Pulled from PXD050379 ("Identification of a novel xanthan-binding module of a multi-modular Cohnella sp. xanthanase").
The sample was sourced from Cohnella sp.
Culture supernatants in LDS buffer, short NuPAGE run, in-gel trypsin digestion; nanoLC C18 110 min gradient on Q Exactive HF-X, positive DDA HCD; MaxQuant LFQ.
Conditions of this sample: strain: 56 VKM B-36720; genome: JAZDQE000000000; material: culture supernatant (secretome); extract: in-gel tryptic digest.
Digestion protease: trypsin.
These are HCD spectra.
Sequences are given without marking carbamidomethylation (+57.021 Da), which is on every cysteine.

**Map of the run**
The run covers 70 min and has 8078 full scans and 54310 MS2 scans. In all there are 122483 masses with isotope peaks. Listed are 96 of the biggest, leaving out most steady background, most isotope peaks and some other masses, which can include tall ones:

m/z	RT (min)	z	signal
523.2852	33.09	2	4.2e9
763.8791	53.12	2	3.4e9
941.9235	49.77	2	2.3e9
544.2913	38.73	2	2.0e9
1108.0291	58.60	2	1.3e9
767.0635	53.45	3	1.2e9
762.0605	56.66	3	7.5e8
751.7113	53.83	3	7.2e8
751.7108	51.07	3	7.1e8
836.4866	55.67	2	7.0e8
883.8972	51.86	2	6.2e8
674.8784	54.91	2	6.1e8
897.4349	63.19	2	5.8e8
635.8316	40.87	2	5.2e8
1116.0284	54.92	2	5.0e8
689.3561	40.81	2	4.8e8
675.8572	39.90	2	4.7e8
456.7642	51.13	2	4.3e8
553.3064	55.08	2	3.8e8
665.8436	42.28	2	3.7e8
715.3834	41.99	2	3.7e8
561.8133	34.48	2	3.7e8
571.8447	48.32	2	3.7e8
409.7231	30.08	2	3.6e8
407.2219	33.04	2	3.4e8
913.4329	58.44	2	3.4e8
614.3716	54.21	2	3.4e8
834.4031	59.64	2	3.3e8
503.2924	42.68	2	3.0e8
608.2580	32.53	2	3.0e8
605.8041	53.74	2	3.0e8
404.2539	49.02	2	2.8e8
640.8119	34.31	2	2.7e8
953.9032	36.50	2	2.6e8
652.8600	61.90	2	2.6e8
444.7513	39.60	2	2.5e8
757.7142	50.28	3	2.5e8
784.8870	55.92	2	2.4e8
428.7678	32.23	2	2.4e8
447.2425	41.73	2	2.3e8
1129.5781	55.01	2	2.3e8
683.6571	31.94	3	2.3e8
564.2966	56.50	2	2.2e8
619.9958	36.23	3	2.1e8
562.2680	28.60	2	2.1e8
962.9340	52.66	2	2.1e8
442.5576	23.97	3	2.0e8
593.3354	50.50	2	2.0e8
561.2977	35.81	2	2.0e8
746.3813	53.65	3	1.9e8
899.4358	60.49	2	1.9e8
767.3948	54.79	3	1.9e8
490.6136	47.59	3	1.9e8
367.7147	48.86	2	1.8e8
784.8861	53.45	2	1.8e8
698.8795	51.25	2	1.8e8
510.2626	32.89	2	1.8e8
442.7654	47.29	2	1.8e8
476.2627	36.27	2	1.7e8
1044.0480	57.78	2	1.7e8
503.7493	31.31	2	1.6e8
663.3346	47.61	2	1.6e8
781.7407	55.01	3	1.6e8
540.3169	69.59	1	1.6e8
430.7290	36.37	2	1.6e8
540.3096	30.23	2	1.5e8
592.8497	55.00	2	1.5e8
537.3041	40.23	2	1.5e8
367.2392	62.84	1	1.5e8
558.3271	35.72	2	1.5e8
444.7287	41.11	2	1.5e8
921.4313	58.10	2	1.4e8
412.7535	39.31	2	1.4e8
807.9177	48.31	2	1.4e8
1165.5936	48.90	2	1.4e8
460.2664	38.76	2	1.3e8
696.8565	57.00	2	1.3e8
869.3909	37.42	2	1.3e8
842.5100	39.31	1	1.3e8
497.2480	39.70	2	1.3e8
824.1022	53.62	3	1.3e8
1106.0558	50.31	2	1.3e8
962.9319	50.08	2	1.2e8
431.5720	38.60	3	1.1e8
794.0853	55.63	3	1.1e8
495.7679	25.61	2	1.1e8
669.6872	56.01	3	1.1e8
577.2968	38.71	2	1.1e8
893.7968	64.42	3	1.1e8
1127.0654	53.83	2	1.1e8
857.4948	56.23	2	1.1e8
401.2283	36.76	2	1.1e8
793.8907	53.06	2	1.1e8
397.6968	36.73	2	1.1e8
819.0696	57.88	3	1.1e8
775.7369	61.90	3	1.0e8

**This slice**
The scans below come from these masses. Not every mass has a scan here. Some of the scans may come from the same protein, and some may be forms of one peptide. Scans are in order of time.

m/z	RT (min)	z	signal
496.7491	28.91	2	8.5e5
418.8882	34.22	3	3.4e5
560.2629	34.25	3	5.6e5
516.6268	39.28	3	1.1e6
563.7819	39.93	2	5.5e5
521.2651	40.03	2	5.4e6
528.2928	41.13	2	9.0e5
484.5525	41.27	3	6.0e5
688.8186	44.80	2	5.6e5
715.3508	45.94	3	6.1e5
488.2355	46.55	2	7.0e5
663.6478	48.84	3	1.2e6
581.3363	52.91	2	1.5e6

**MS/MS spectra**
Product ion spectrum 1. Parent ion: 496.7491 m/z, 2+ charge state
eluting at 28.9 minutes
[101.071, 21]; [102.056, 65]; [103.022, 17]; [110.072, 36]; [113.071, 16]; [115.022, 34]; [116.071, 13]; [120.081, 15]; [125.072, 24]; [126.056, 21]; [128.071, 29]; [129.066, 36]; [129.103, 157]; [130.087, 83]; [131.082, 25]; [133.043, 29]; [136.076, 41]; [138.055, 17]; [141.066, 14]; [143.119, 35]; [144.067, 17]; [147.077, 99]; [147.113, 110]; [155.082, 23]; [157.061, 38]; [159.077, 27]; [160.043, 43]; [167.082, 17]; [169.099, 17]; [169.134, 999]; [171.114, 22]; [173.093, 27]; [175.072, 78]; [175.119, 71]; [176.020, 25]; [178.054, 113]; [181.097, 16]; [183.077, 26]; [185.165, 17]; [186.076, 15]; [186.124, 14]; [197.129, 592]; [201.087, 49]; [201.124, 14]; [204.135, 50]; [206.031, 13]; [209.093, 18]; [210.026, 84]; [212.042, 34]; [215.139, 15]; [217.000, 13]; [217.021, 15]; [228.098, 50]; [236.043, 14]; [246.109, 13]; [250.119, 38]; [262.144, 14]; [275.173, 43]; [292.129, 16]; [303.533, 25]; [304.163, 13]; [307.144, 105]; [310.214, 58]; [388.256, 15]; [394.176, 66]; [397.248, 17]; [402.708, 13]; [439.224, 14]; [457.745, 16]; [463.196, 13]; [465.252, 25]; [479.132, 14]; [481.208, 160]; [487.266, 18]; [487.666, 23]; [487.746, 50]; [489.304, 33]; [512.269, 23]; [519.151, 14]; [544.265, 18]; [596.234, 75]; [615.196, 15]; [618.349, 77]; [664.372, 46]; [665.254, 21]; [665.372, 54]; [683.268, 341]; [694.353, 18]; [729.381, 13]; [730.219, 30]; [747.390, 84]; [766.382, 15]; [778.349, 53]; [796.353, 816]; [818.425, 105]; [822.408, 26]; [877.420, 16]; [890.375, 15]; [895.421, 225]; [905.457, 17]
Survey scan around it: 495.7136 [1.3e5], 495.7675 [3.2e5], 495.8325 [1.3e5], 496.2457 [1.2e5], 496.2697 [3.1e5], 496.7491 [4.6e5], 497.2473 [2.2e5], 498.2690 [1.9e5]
Best candidate: no reliable match

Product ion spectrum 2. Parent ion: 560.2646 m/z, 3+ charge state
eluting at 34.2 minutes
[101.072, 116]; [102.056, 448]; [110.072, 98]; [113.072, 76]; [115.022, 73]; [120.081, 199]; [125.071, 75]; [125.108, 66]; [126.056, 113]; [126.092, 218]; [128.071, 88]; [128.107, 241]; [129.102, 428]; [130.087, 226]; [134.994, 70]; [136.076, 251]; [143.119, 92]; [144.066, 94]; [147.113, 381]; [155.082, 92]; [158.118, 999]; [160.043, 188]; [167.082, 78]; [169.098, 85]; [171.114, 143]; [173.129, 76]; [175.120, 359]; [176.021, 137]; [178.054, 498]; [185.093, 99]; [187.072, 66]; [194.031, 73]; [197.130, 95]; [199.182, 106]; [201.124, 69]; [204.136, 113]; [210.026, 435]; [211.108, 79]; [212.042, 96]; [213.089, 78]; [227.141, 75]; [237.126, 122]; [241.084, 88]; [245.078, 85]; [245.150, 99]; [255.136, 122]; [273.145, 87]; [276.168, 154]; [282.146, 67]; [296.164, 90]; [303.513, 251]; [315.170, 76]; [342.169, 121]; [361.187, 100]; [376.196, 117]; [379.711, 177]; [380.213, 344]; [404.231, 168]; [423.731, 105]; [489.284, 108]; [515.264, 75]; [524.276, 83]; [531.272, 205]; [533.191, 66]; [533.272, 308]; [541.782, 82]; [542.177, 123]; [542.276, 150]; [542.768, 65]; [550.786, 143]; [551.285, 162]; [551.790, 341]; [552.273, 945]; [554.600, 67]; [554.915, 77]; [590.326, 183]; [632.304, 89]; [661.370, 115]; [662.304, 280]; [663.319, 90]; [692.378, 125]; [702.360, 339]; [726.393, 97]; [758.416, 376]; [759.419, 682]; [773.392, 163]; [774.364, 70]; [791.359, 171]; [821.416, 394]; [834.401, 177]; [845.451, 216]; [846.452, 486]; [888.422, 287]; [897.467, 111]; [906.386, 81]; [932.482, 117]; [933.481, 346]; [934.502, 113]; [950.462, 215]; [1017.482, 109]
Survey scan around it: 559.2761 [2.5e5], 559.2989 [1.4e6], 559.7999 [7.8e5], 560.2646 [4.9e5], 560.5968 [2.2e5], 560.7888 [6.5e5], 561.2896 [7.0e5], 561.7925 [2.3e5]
Best candidate: VRFPSDADEEEQTR, probability 90%
Source protein: non-specific serine/threonine protein kinase (pknB, A0ABT6THX7, Cohnella hashimotonis)
Explained peaks: imm Q (101.07); imm E (102.06); imm F (120.08); y1 (175.12); y2 (276.17); y3 (404.23); y4-H2O (515.26); y4 (533.27); y5 (662.30); b6 (702.36); b7 (773.39); y6 (791.36); b8 (888.42); y7 (906.39); b9 (1017.48)

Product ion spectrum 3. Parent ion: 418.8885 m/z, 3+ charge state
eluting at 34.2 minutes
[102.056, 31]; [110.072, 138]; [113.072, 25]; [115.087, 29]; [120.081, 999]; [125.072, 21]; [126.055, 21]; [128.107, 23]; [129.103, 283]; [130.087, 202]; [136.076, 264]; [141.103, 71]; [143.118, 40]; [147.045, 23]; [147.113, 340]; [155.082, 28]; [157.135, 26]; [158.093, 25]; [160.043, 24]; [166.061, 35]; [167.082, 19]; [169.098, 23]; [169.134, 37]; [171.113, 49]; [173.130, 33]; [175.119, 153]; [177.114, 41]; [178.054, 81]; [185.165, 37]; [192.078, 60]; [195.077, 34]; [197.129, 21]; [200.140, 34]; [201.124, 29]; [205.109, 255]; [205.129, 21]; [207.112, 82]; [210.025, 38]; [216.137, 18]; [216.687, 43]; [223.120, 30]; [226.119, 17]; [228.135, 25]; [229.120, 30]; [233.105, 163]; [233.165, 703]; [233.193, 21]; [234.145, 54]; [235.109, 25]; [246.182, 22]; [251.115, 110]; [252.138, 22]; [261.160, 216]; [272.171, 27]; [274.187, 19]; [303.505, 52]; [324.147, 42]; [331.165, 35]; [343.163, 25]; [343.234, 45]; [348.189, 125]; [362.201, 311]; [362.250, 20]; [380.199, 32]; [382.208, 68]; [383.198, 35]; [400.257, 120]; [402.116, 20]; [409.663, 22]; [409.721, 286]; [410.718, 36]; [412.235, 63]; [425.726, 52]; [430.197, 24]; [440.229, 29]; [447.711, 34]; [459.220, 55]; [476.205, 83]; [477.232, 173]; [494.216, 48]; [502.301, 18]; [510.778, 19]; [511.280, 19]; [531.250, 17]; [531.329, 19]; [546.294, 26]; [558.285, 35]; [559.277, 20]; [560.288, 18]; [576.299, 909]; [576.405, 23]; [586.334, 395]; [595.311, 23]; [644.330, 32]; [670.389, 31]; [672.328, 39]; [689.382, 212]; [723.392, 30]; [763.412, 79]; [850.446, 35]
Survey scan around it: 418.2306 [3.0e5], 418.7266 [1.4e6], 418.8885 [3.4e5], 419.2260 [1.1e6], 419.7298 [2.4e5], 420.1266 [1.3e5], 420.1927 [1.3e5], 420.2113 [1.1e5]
Best candidate: YAGLSPAEYRK, probability 90%
Source protein: Response regulator (KB449_19595, A0ABT6TKD5, Cohnella hashimotonis)
Explained peaks: imm E (102.06); y1-H2O (129.10); y1-NH3 (130.09); imm Y (136.08); y1 (147.11); a2 (207.11); b2 (235.11); y6^2+ (382.21); y7^2+ (425.73); y9^2+ (510.78); y9^2+ 13C (511.28); y10^2+ (546.29); y6 (763.41); y7 (850.45)

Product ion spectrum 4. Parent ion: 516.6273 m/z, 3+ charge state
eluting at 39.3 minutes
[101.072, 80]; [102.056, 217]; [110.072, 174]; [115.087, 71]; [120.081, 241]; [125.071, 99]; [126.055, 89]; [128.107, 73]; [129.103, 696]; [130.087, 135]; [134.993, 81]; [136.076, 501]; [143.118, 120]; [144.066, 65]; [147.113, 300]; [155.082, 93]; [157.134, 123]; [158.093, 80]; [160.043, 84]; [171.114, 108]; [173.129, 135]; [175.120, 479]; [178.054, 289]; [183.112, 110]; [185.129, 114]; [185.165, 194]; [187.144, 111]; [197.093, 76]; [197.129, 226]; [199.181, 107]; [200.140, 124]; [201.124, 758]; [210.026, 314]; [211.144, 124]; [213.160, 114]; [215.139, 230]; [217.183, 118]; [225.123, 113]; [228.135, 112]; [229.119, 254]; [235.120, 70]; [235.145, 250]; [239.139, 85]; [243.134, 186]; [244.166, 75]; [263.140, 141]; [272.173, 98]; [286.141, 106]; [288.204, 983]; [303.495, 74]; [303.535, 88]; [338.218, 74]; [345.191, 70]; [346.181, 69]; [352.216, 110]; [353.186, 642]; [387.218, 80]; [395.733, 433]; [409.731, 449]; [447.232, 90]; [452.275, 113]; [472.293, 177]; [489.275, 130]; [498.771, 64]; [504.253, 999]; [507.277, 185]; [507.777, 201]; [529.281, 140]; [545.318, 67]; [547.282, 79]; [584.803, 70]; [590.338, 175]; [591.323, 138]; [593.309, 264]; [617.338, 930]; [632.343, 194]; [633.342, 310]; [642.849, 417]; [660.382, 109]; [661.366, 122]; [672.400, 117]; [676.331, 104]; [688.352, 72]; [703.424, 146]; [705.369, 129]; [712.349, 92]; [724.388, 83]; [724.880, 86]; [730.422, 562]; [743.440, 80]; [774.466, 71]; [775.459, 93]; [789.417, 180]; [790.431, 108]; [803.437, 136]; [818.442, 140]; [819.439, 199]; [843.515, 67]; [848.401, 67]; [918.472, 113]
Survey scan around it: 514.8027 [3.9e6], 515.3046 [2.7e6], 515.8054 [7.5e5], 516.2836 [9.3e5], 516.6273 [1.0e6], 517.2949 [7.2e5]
Best candidate: DIKPHNILIGTNGR, probability 99%
Source protein: non-specific serine/threonine protein kinase (pknB, A0ABT6THX7, Cohnella hashimotonis)
Explained peaks: imm H (110.07); y1-NH3 (158.09); y1 (175.12); a2 (201.12); b2 (229.12); y3 (346.18); b6^2+ (353.19); b7^2+ (409.73); y4 (447.23); y5 (504.25); b5 (591.32); y6 (617.34); y12^2+ (660.38); b6 (705.37); y7 (730.42)

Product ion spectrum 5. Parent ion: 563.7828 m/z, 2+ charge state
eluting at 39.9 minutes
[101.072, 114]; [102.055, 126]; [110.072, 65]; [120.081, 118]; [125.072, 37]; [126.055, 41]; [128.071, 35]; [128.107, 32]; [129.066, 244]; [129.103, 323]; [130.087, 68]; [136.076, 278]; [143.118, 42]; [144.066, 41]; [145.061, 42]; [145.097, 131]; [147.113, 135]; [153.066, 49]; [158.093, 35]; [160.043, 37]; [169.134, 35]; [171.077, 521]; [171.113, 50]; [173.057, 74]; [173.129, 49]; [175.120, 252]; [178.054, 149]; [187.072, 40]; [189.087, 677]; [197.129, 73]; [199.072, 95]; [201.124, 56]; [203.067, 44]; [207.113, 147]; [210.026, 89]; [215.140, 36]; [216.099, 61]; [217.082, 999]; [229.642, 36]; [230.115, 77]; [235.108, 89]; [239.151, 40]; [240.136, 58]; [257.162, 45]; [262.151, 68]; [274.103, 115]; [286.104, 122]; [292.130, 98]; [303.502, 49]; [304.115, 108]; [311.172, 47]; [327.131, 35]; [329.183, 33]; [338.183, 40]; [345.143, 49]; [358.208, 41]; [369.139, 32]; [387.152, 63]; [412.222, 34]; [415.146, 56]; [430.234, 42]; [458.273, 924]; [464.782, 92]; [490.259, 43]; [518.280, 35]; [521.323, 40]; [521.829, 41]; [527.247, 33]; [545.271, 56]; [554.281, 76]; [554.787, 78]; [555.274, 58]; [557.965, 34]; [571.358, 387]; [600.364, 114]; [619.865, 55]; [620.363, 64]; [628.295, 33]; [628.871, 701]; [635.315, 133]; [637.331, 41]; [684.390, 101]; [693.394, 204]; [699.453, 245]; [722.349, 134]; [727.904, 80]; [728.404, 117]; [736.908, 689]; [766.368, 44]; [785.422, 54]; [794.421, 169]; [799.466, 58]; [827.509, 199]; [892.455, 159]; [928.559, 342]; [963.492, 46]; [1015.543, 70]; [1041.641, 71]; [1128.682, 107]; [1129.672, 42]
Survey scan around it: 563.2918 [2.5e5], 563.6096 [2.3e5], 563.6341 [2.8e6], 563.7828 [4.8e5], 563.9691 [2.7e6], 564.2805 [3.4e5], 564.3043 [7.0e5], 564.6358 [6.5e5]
Relative to scan 3, the neutral mass is about 128.09 Da lighter. Shared peaks include that scan's b2. Shifted by that mass: scan 3's y6 to 635.32 (y5 here), y7 to 722.35 (y6 here).
Best candidate: YAGLSPAEYR, probability 90%
Source protein: Response regulator (KB449_19595, A0ABT6TKD5, Cohnella hashimotonis)
Explained peaks: imm E (102.06); imm Y (136.08); y1-NH3 (158.09); y1 (175.12); a2 (207.11); b2 (235.11); b3 (292.13); y2 (338.18); y5 (635.32); y6 (722.35); y8 (892.46); y9 (963.49)

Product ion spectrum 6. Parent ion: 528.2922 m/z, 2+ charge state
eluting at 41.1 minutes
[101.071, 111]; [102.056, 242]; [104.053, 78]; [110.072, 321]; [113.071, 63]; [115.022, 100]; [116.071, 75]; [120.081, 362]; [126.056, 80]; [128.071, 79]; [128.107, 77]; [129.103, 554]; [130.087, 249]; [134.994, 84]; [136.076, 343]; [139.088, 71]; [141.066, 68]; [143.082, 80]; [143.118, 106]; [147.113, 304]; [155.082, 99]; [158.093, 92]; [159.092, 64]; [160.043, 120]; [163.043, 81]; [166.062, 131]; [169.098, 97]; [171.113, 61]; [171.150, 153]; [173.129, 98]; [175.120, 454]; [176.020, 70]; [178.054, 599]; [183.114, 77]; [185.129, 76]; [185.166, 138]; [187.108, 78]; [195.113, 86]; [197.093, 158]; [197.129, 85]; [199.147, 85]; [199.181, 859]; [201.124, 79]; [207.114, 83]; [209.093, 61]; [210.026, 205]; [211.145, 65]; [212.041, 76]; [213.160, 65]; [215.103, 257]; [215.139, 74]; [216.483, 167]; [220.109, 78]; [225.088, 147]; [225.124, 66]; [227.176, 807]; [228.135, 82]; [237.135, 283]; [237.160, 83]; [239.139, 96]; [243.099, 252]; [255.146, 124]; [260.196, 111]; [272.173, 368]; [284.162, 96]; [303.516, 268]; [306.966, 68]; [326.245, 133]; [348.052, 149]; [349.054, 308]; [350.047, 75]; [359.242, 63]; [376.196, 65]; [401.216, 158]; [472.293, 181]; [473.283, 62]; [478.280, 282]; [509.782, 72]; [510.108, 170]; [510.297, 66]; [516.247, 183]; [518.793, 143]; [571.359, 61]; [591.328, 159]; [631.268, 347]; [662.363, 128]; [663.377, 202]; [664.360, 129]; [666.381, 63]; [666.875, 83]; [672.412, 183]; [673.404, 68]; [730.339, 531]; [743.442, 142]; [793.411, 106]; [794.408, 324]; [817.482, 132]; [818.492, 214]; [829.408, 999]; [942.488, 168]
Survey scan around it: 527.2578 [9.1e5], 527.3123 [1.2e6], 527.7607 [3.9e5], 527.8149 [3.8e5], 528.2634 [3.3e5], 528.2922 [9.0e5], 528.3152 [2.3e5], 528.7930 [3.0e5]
Best candidate: ILVVDDEPR, probability 99%
Source protein: Response regulator (KB449_19595, A0ABT6TKD5, Cohnella hashimotonis)
Explained peaks: imm E (102.06); y1-NH3 (158.09); y1 (175.12); a2 (199.18); b2 (227.18); y2-NH3 (255.15); y2 (272.17); b3 (326.25); y3 (401.22); y4 (516.25); y5 (631.27); y6 (730.34); y7 (829.41); y8 (942.49)

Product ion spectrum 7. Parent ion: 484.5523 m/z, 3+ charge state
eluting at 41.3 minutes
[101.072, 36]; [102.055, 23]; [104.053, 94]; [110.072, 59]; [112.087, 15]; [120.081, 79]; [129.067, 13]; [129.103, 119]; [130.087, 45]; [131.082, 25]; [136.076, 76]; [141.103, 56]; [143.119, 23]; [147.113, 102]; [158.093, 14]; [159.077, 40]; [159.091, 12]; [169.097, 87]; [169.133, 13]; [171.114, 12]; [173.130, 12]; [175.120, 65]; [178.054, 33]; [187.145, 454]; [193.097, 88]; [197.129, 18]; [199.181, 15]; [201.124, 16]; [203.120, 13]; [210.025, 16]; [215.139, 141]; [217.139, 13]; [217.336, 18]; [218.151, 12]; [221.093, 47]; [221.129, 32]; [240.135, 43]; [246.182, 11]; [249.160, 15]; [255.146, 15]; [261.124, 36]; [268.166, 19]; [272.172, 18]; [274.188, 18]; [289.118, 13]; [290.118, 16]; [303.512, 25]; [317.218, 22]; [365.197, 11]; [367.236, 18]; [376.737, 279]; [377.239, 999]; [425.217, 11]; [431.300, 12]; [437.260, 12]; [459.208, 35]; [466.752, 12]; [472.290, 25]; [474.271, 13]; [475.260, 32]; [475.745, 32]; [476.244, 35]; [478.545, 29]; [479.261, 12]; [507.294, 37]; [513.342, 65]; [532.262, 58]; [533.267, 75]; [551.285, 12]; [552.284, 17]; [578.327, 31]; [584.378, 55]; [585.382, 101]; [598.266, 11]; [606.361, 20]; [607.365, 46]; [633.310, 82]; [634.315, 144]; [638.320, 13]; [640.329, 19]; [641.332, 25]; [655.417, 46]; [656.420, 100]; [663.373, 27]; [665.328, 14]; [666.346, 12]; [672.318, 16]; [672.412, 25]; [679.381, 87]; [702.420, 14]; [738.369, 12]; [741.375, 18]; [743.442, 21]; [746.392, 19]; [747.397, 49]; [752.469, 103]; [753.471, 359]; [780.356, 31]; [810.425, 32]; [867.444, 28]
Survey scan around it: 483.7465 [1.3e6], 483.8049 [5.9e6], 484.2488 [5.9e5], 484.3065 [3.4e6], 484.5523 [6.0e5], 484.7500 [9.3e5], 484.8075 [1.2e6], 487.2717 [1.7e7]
Best candidate: QQFMHDDEFVR, probability 90%
Source protein: non-specific serine/threonine protein kinase (pknB, A0ABT6THX7, Cohnella hashimotonis)
Explained peaks: a1 (101.07); imm E (102.06); imm M (104.05); imm H (110.07); imm R-NH3 (112.09); imm F (120.08); y1-NH3 (158.09); y1 (175.12); y2 (274.19); y7^2+ (459.21); precursor-H2O^3+ (478.55); y9^2+ (598.27); y5 (665.33); y6 (780.36)

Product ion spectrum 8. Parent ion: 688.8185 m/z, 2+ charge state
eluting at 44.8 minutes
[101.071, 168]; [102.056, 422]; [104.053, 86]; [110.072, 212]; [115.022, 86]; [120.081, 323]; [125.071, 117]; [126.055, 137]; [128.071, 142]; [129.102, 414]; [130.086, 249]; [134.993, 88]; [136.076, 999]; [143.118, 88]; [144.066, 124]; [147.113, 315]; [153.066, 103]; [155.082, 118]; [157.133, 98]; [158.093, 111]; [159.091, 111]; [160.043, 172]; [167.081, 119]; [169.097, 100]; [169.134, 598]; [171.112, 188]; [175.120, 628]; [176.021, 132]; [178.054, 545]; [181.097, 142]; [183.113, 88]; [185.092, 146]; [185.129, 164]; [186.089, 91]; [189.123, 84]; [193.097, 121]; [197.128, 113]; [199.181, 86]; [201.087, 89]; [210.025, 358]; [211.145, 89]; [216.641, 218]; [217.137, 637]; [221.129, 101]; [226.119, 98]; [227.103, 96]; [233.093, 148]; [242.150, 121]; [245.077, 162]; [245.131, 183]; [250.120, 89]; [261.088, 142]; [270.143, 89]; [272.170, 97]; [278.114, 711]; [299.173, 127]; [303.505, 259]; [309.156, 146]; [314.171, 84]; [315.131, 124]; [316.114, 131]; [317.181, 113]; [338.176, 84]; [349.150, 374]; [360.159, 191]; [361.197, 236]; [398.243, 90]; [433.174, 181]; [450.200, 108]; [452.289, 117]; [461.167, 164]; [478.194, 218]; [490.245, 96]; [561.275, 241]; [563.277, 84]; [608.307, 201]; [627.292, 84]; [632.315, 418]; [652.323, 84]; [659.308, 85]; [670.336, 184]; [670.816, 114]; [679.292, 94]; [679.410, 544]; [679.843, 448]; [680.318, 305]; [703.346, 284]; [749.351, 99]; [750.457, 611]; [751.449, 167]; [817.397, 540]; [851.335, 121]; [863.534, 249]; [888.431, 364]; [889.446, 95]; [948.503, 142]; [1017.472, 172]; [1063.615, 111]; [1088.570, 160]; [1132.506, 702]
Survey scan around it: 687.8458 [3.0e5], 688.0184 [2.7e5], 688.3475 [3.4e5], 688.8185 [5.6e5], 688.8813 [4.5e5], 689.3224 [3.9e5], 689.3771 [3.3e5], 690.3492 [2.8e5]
Best candidate: LMDEANAAAEWR, probability 99%
Source protein: Response regulator (KB449_19595, A0ABT6TKD5, Cohnella hashimotonis)
Explained peaks: imm E (102.06); imm M (104.05); y1-NH3 (158.09); imm W (159.09); y1 (175.12); a2 (217.14); b2 (245.13); int EAN (315.13); int DEA (316.11); b3 (360.16); y2 (361.20); y3 (490.25); y4 (561.28); y5 (632.32); y6 (703.35); y7 (817.40); y8 (888.43); y9 (1017.47); y10 (1132.51)

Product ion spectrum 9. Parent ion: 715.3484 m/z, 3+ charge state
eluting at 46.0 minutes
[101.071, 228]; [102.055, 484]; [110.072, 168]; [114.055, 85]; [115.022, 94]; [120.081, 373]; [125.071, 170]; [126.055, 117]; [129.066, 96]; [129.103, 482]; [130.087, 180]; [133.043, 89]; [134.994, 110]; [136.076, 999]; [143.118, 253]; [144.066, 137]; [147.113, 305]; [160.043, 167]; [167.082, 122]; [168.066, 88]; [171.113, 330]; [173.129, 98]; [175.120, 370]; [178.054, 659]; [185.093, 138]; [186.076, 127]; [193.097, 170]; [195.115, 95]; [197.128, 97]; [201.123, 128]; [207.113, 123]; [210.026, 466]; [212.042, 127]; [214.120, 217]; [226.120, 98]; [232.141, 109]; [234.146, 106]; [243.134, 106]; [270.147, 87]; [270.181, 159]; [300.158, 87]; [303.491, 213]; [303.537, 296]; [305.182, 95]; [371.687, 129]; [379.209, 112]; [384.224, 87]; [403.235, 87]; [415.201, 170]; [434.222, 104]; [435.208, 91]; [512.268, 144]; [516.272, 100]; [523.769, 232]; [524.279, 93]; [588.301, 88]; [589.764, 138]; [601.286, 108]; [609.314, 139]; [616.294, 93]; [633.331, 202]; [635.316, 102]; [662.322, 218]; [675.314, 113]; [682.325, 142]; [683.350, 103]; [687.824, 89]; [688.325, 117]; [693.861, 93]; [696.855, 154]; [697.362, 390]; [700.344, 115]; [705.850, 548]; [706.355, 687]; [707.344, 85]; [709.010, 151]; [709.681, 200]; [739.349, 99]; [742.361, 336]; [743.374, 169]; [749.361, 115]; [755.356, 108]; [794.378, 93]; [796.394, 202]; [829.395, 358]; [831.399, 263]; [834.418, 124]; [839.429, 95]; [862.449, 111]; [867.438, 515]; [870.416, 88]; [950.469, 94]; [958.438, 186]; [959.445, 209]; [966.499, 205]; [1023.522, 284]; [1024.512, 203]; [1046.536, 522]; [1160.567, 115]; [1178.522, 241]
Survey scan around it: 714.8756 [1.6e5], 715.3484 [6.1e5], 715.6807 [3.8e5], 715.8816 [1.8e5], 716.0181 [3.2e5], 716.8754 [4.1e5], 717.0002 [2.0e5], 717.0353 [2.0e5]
Best candidate: RYEIAYAVGYESPEHFGR, probability 99%
Source protein: Response regulator (KB449_19595, A0ABT6TKD5, Cohnella hashimotonis)
Explained peaks: imm E (102.06); imm H (110.07); imm F (120.08); imm Y (136.08); y1 (175.12); y2 (232.14); y6^2+ (371.69); y3 (379.21); y7^2+ (415.20); b7^2+ (434.22); b9^2+ (512.27); y4 (516.27); y10^2+ (589.76); b5 (633.33); precursor-NH3^3+ (709.68); y6 (742.36); b6 (796.39); y7 (829.40); b7 (867.44); y8 (958.44); y8 13C (959.45); b8 (966.50); b9 (1023.52); y10 (1178.52)

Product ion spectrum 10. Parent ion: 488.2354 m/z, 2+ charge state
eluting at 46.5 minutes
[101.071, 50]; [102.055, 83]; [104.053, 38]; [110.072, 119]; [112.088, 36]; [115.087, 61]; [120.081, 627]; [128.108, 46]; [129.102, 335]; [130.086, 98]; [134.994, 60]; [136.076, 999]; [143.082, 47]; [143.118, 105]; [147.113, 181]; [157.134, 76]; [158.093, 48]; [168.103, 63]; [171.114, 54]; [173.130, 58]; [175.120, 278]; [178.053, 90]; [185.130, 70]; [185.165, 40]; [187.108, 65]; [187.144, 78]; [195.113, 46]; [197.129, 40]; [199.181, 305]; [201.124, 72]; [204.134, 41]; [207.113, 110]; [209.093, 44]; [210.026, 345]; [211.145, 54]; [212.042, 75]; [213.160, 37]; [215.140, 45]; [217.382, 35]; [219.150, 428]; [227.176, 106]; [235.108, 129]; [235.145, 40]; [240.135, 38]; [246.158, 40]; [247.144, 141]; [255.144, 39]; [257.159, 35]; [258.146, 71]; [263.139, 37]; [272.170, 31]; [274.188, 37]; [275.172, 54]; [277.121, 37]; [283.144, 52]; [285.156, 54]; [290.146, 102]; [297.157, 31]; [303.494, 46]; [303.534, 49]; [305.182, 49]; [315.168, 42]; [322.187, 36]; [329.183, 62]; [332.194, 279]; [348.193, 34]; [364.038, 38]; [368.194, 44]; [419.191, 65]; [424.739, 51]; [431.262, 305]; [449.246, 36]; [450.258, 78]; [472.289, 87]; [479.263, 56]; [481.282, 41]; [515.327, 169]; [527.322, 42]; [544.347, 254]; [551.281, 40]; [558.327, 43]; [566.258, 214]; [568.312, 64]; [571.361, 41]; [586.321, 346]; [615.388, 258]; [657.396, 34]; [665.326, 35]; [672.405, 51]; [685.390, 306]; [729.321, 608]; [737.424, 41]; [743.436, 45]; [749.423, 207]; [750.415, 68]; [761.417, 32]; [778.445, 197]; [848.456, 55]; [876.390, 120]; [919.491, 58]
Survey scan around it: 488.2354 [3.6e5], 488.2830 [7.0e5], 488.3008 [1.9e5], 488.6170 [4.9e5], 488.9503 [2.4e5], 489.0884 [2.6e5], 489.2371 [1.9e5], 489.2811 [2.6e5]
Best candidate: VFYFEDR, probability 99%
Source protein: Response regulator (KB449_19595, A0ABT6TKD5, Cohnella hashimotonis)
Explained peaks: imm E (102.06); imm R-NH3 (112.09); imm F (120.08); imm Y (136.08); y1-NH3 (158.09); y1 (175.12); a2 (219.15); b2 (247.14); y2 (290.15); y3 (419.19); y4 (566.26); y5 (729.32); y6 (876.39)
Probable co-eluting peptide: KEGSLAVYAIVGQK (3+), giving y1 (147.11); b2 (258.15); y2 (275.17); b3 (315.17); y3 (332.19); y4 (431.26); y5 (544.35); b6 (586.32); b7 (685.39); y7 (778.45); b8 (848.46); b9 (919.49)

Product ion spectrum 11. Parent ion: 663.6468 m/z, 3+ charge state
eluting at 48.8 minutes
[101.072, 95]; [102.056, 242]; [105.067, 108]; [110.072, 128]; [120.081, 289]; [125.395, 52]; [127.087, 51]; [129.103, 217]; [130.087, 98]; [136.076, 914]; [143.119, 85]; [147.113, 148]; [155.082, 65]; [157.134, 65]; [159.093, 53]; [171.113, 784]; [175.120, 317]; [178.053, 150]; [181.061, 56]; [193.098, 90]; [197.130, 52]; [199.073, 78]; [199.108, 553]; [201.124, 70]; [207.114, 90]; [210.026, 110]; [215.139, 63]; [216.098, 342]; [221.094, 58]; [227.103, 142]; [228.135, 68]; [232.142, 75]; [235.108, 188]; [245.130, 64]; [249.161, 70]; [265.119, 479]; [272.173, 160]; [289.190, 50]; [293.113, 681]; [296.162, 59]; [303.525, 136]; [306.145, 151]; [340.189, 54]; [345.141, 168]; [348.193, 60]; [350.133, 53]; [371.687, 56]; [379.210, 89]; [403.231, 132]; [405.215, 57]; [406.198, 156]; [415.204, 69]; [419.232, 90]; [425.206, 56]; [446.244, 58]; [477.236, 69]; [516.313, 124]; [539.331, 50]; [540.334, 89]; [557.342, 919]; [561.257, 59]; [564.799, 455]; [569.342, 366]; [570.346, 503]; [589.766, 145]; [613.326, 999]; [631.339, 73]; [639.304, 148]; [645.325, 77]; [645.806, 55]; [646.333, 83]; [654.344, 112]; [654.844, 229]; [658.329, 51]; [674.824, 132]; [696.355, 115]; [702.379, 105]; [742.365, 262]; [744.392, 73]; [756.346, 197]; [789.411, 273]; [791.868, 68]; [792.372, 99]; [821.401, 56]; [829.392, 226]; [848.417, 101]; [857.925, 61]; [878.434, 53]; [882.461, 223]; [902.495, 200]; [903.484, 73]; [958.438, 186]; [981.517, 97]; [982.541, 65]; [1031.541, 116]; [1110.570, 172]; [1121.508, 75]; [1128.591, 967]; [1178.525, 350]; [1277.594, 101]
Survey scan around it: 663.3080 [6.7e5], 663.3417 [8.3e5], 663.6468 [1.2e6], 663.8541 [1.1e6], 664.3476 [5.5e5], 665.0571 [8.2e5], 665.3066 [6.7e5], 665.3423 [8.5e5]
Best candidate: YEIAYAVGYESPEHFGR selected as M+1, probability 98%
Source protein: Response regulator (KB449_19595, A0ABT6TKD5, Cohnella hashimotonis)
Explained peaks: imm E (102.06); imm H (110.07); imm F (120.08); imm Y (136.08); y1 (175.12); int AVG (228.14); y2 (232.14); a2 (265.12); b2 (293.11); int AYA (306.15); int IAY (348.19); int GYE (350.13); y6^2+ (371.69); y3 (379.21); int AYAV (405.22); b3 (406.20); y7^2+ (415.20); int IAYA (419.23); b4 (477.24); y9^2+ (561.26); y10^2+ (589.77); y11^2+ (639.30); y12^2+ (674.82); y6 (742.37); y13^2+ (756.35); y14^2+ (791.87); y14^2+ 13C (792.37); y7 (829.39); y15^2+ (848.42); y8 (958.44); y9 (1121.51); y10 (1178.53); y11 (1277.59)

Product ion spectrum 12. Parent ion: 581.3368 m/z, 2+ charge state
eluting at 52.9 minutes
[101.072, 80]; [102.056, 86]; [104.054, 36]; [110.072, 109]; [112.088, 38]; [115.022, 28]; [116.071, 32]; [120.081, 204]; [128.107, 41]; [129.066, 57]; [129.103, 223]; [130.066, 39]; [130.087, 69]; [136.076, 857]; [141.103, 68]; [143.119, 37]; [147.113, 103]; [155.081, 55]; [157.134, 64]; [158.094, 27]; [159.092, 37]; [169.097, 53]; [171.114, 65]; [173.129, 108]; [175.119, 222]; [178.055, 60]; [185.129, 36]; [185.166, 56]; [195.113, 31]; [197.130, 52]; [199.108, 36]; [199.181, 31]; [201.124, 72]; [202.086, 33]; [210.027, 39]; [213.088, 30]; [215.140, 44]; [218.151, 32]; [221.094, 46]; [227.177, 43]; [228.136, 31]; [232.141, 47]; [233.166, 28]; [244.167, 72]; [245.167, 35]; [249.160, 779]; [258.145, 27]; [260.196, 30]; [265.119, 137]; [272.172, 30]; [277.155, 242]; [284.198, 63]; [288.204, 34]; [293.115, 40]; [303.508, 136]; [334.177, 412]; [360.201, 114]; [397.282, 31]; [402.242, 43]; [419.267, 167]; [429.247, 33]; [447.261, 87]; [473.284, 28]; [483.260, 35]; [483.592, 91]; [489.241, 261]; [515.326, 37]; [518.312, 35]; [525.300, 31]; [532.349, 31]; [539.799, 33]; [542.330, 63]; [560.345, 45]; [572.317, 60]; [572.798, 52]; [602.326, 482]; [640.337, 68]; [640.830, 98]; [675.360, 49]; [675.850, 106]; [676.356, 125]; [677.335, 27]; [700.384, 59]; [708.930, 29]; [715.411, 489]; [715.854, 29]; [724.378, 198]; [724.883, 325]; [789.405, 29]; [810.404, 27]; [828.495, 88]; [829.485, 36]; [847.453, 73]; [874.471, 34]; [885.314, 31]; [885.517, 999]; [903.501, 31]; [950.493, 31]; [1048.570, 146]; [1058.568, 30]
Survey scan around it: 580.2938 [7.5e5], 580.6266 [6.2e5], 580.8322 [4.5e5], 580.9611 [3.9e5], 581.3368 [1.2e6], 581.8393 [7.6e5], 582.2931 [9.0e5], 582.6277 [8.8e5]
Best candidate: LYGLLLEQGR, probability 99%
Source protein: Response regulator (KB449_19595, A0ABT6TKD5, Cohnella hashimotonis)
Explained peaks: imm Q (101.07); imm E (102.06); imm R-NH3 (112.09); imm Y (136.08); int GL-CO (143.12); y1-NH3 (158.09); int GL (171.11); y1 (175.12); int LL-CO (199.18); int YG (221.09); int LL (227.18); y2 (232.14); a2 (249.16); b2 (277.16); int GLL (284.20); b3 (334.18); y3 (360.20); int GLLL (397.28); a4 (419.27); b4-H2O (429.25); b4 (447.26); y4 (489.24); a5 (532.35); b5-H2O (542.33); b5 (560.35); y5 (602.33); y6 (715.41); y7 (828.50); y8 (885.52)

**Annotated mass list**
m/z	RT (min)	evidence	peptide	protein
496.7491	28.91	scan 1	unknown	-
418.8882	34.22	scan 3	YAGLSPAEYRK	Response regulator (A0ABT6TKD5)
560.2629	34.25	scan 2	VRFPSDADEEEQTR	pknB
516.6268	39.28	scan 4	DIKPHNILIGTNGR	pknB
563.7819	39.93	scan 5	YAGLSPAEYR	Response regulator (A0ABT6TKD5)
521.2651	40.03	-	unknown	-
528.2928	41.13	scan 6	ILVVDDEPR	Response regulator (A0ABT6TKD5)
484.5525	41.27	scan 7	QQFMHDDEFVR	pknB
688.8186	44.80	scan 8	LMDEANAAAEWR	Response regulator (A0ABT6TKD5)
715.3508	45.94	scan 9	RYEIAYAVGYESPEHFGR	Response regulator (A0ABT6TKD5)
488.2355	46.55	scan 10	VFYFEDR	Response regulator (A0ABT6TKD5)
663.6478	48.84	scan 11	YEIAYAVGYESPEHFGR selected as M+1	Response regulator (A0ABT6TKD5)
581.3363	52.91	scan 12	LYGLLLEQGR	Response regulator (A0ABT6TKD5)

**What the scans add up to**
- Scans 2, 4 and 7: 3 peptides of non-specific serine/threonine protein kinase (pknB, A0ABT6THX7, Cohnella hashimotonis). These scans cover residues 45-55, 135-148 and 282-295 of its 737 residues.
- Scans 3, 5, 6, 8, 9, 10, 11 and 12: 8 peptides of Response regulator (KB449_19595, A0ABT6TKD5, Cohnella hashimotonis). These scans cover residues 4-12, 295-306, 314-320, 383-392, 509-526 and 531-541 of its 548 residues.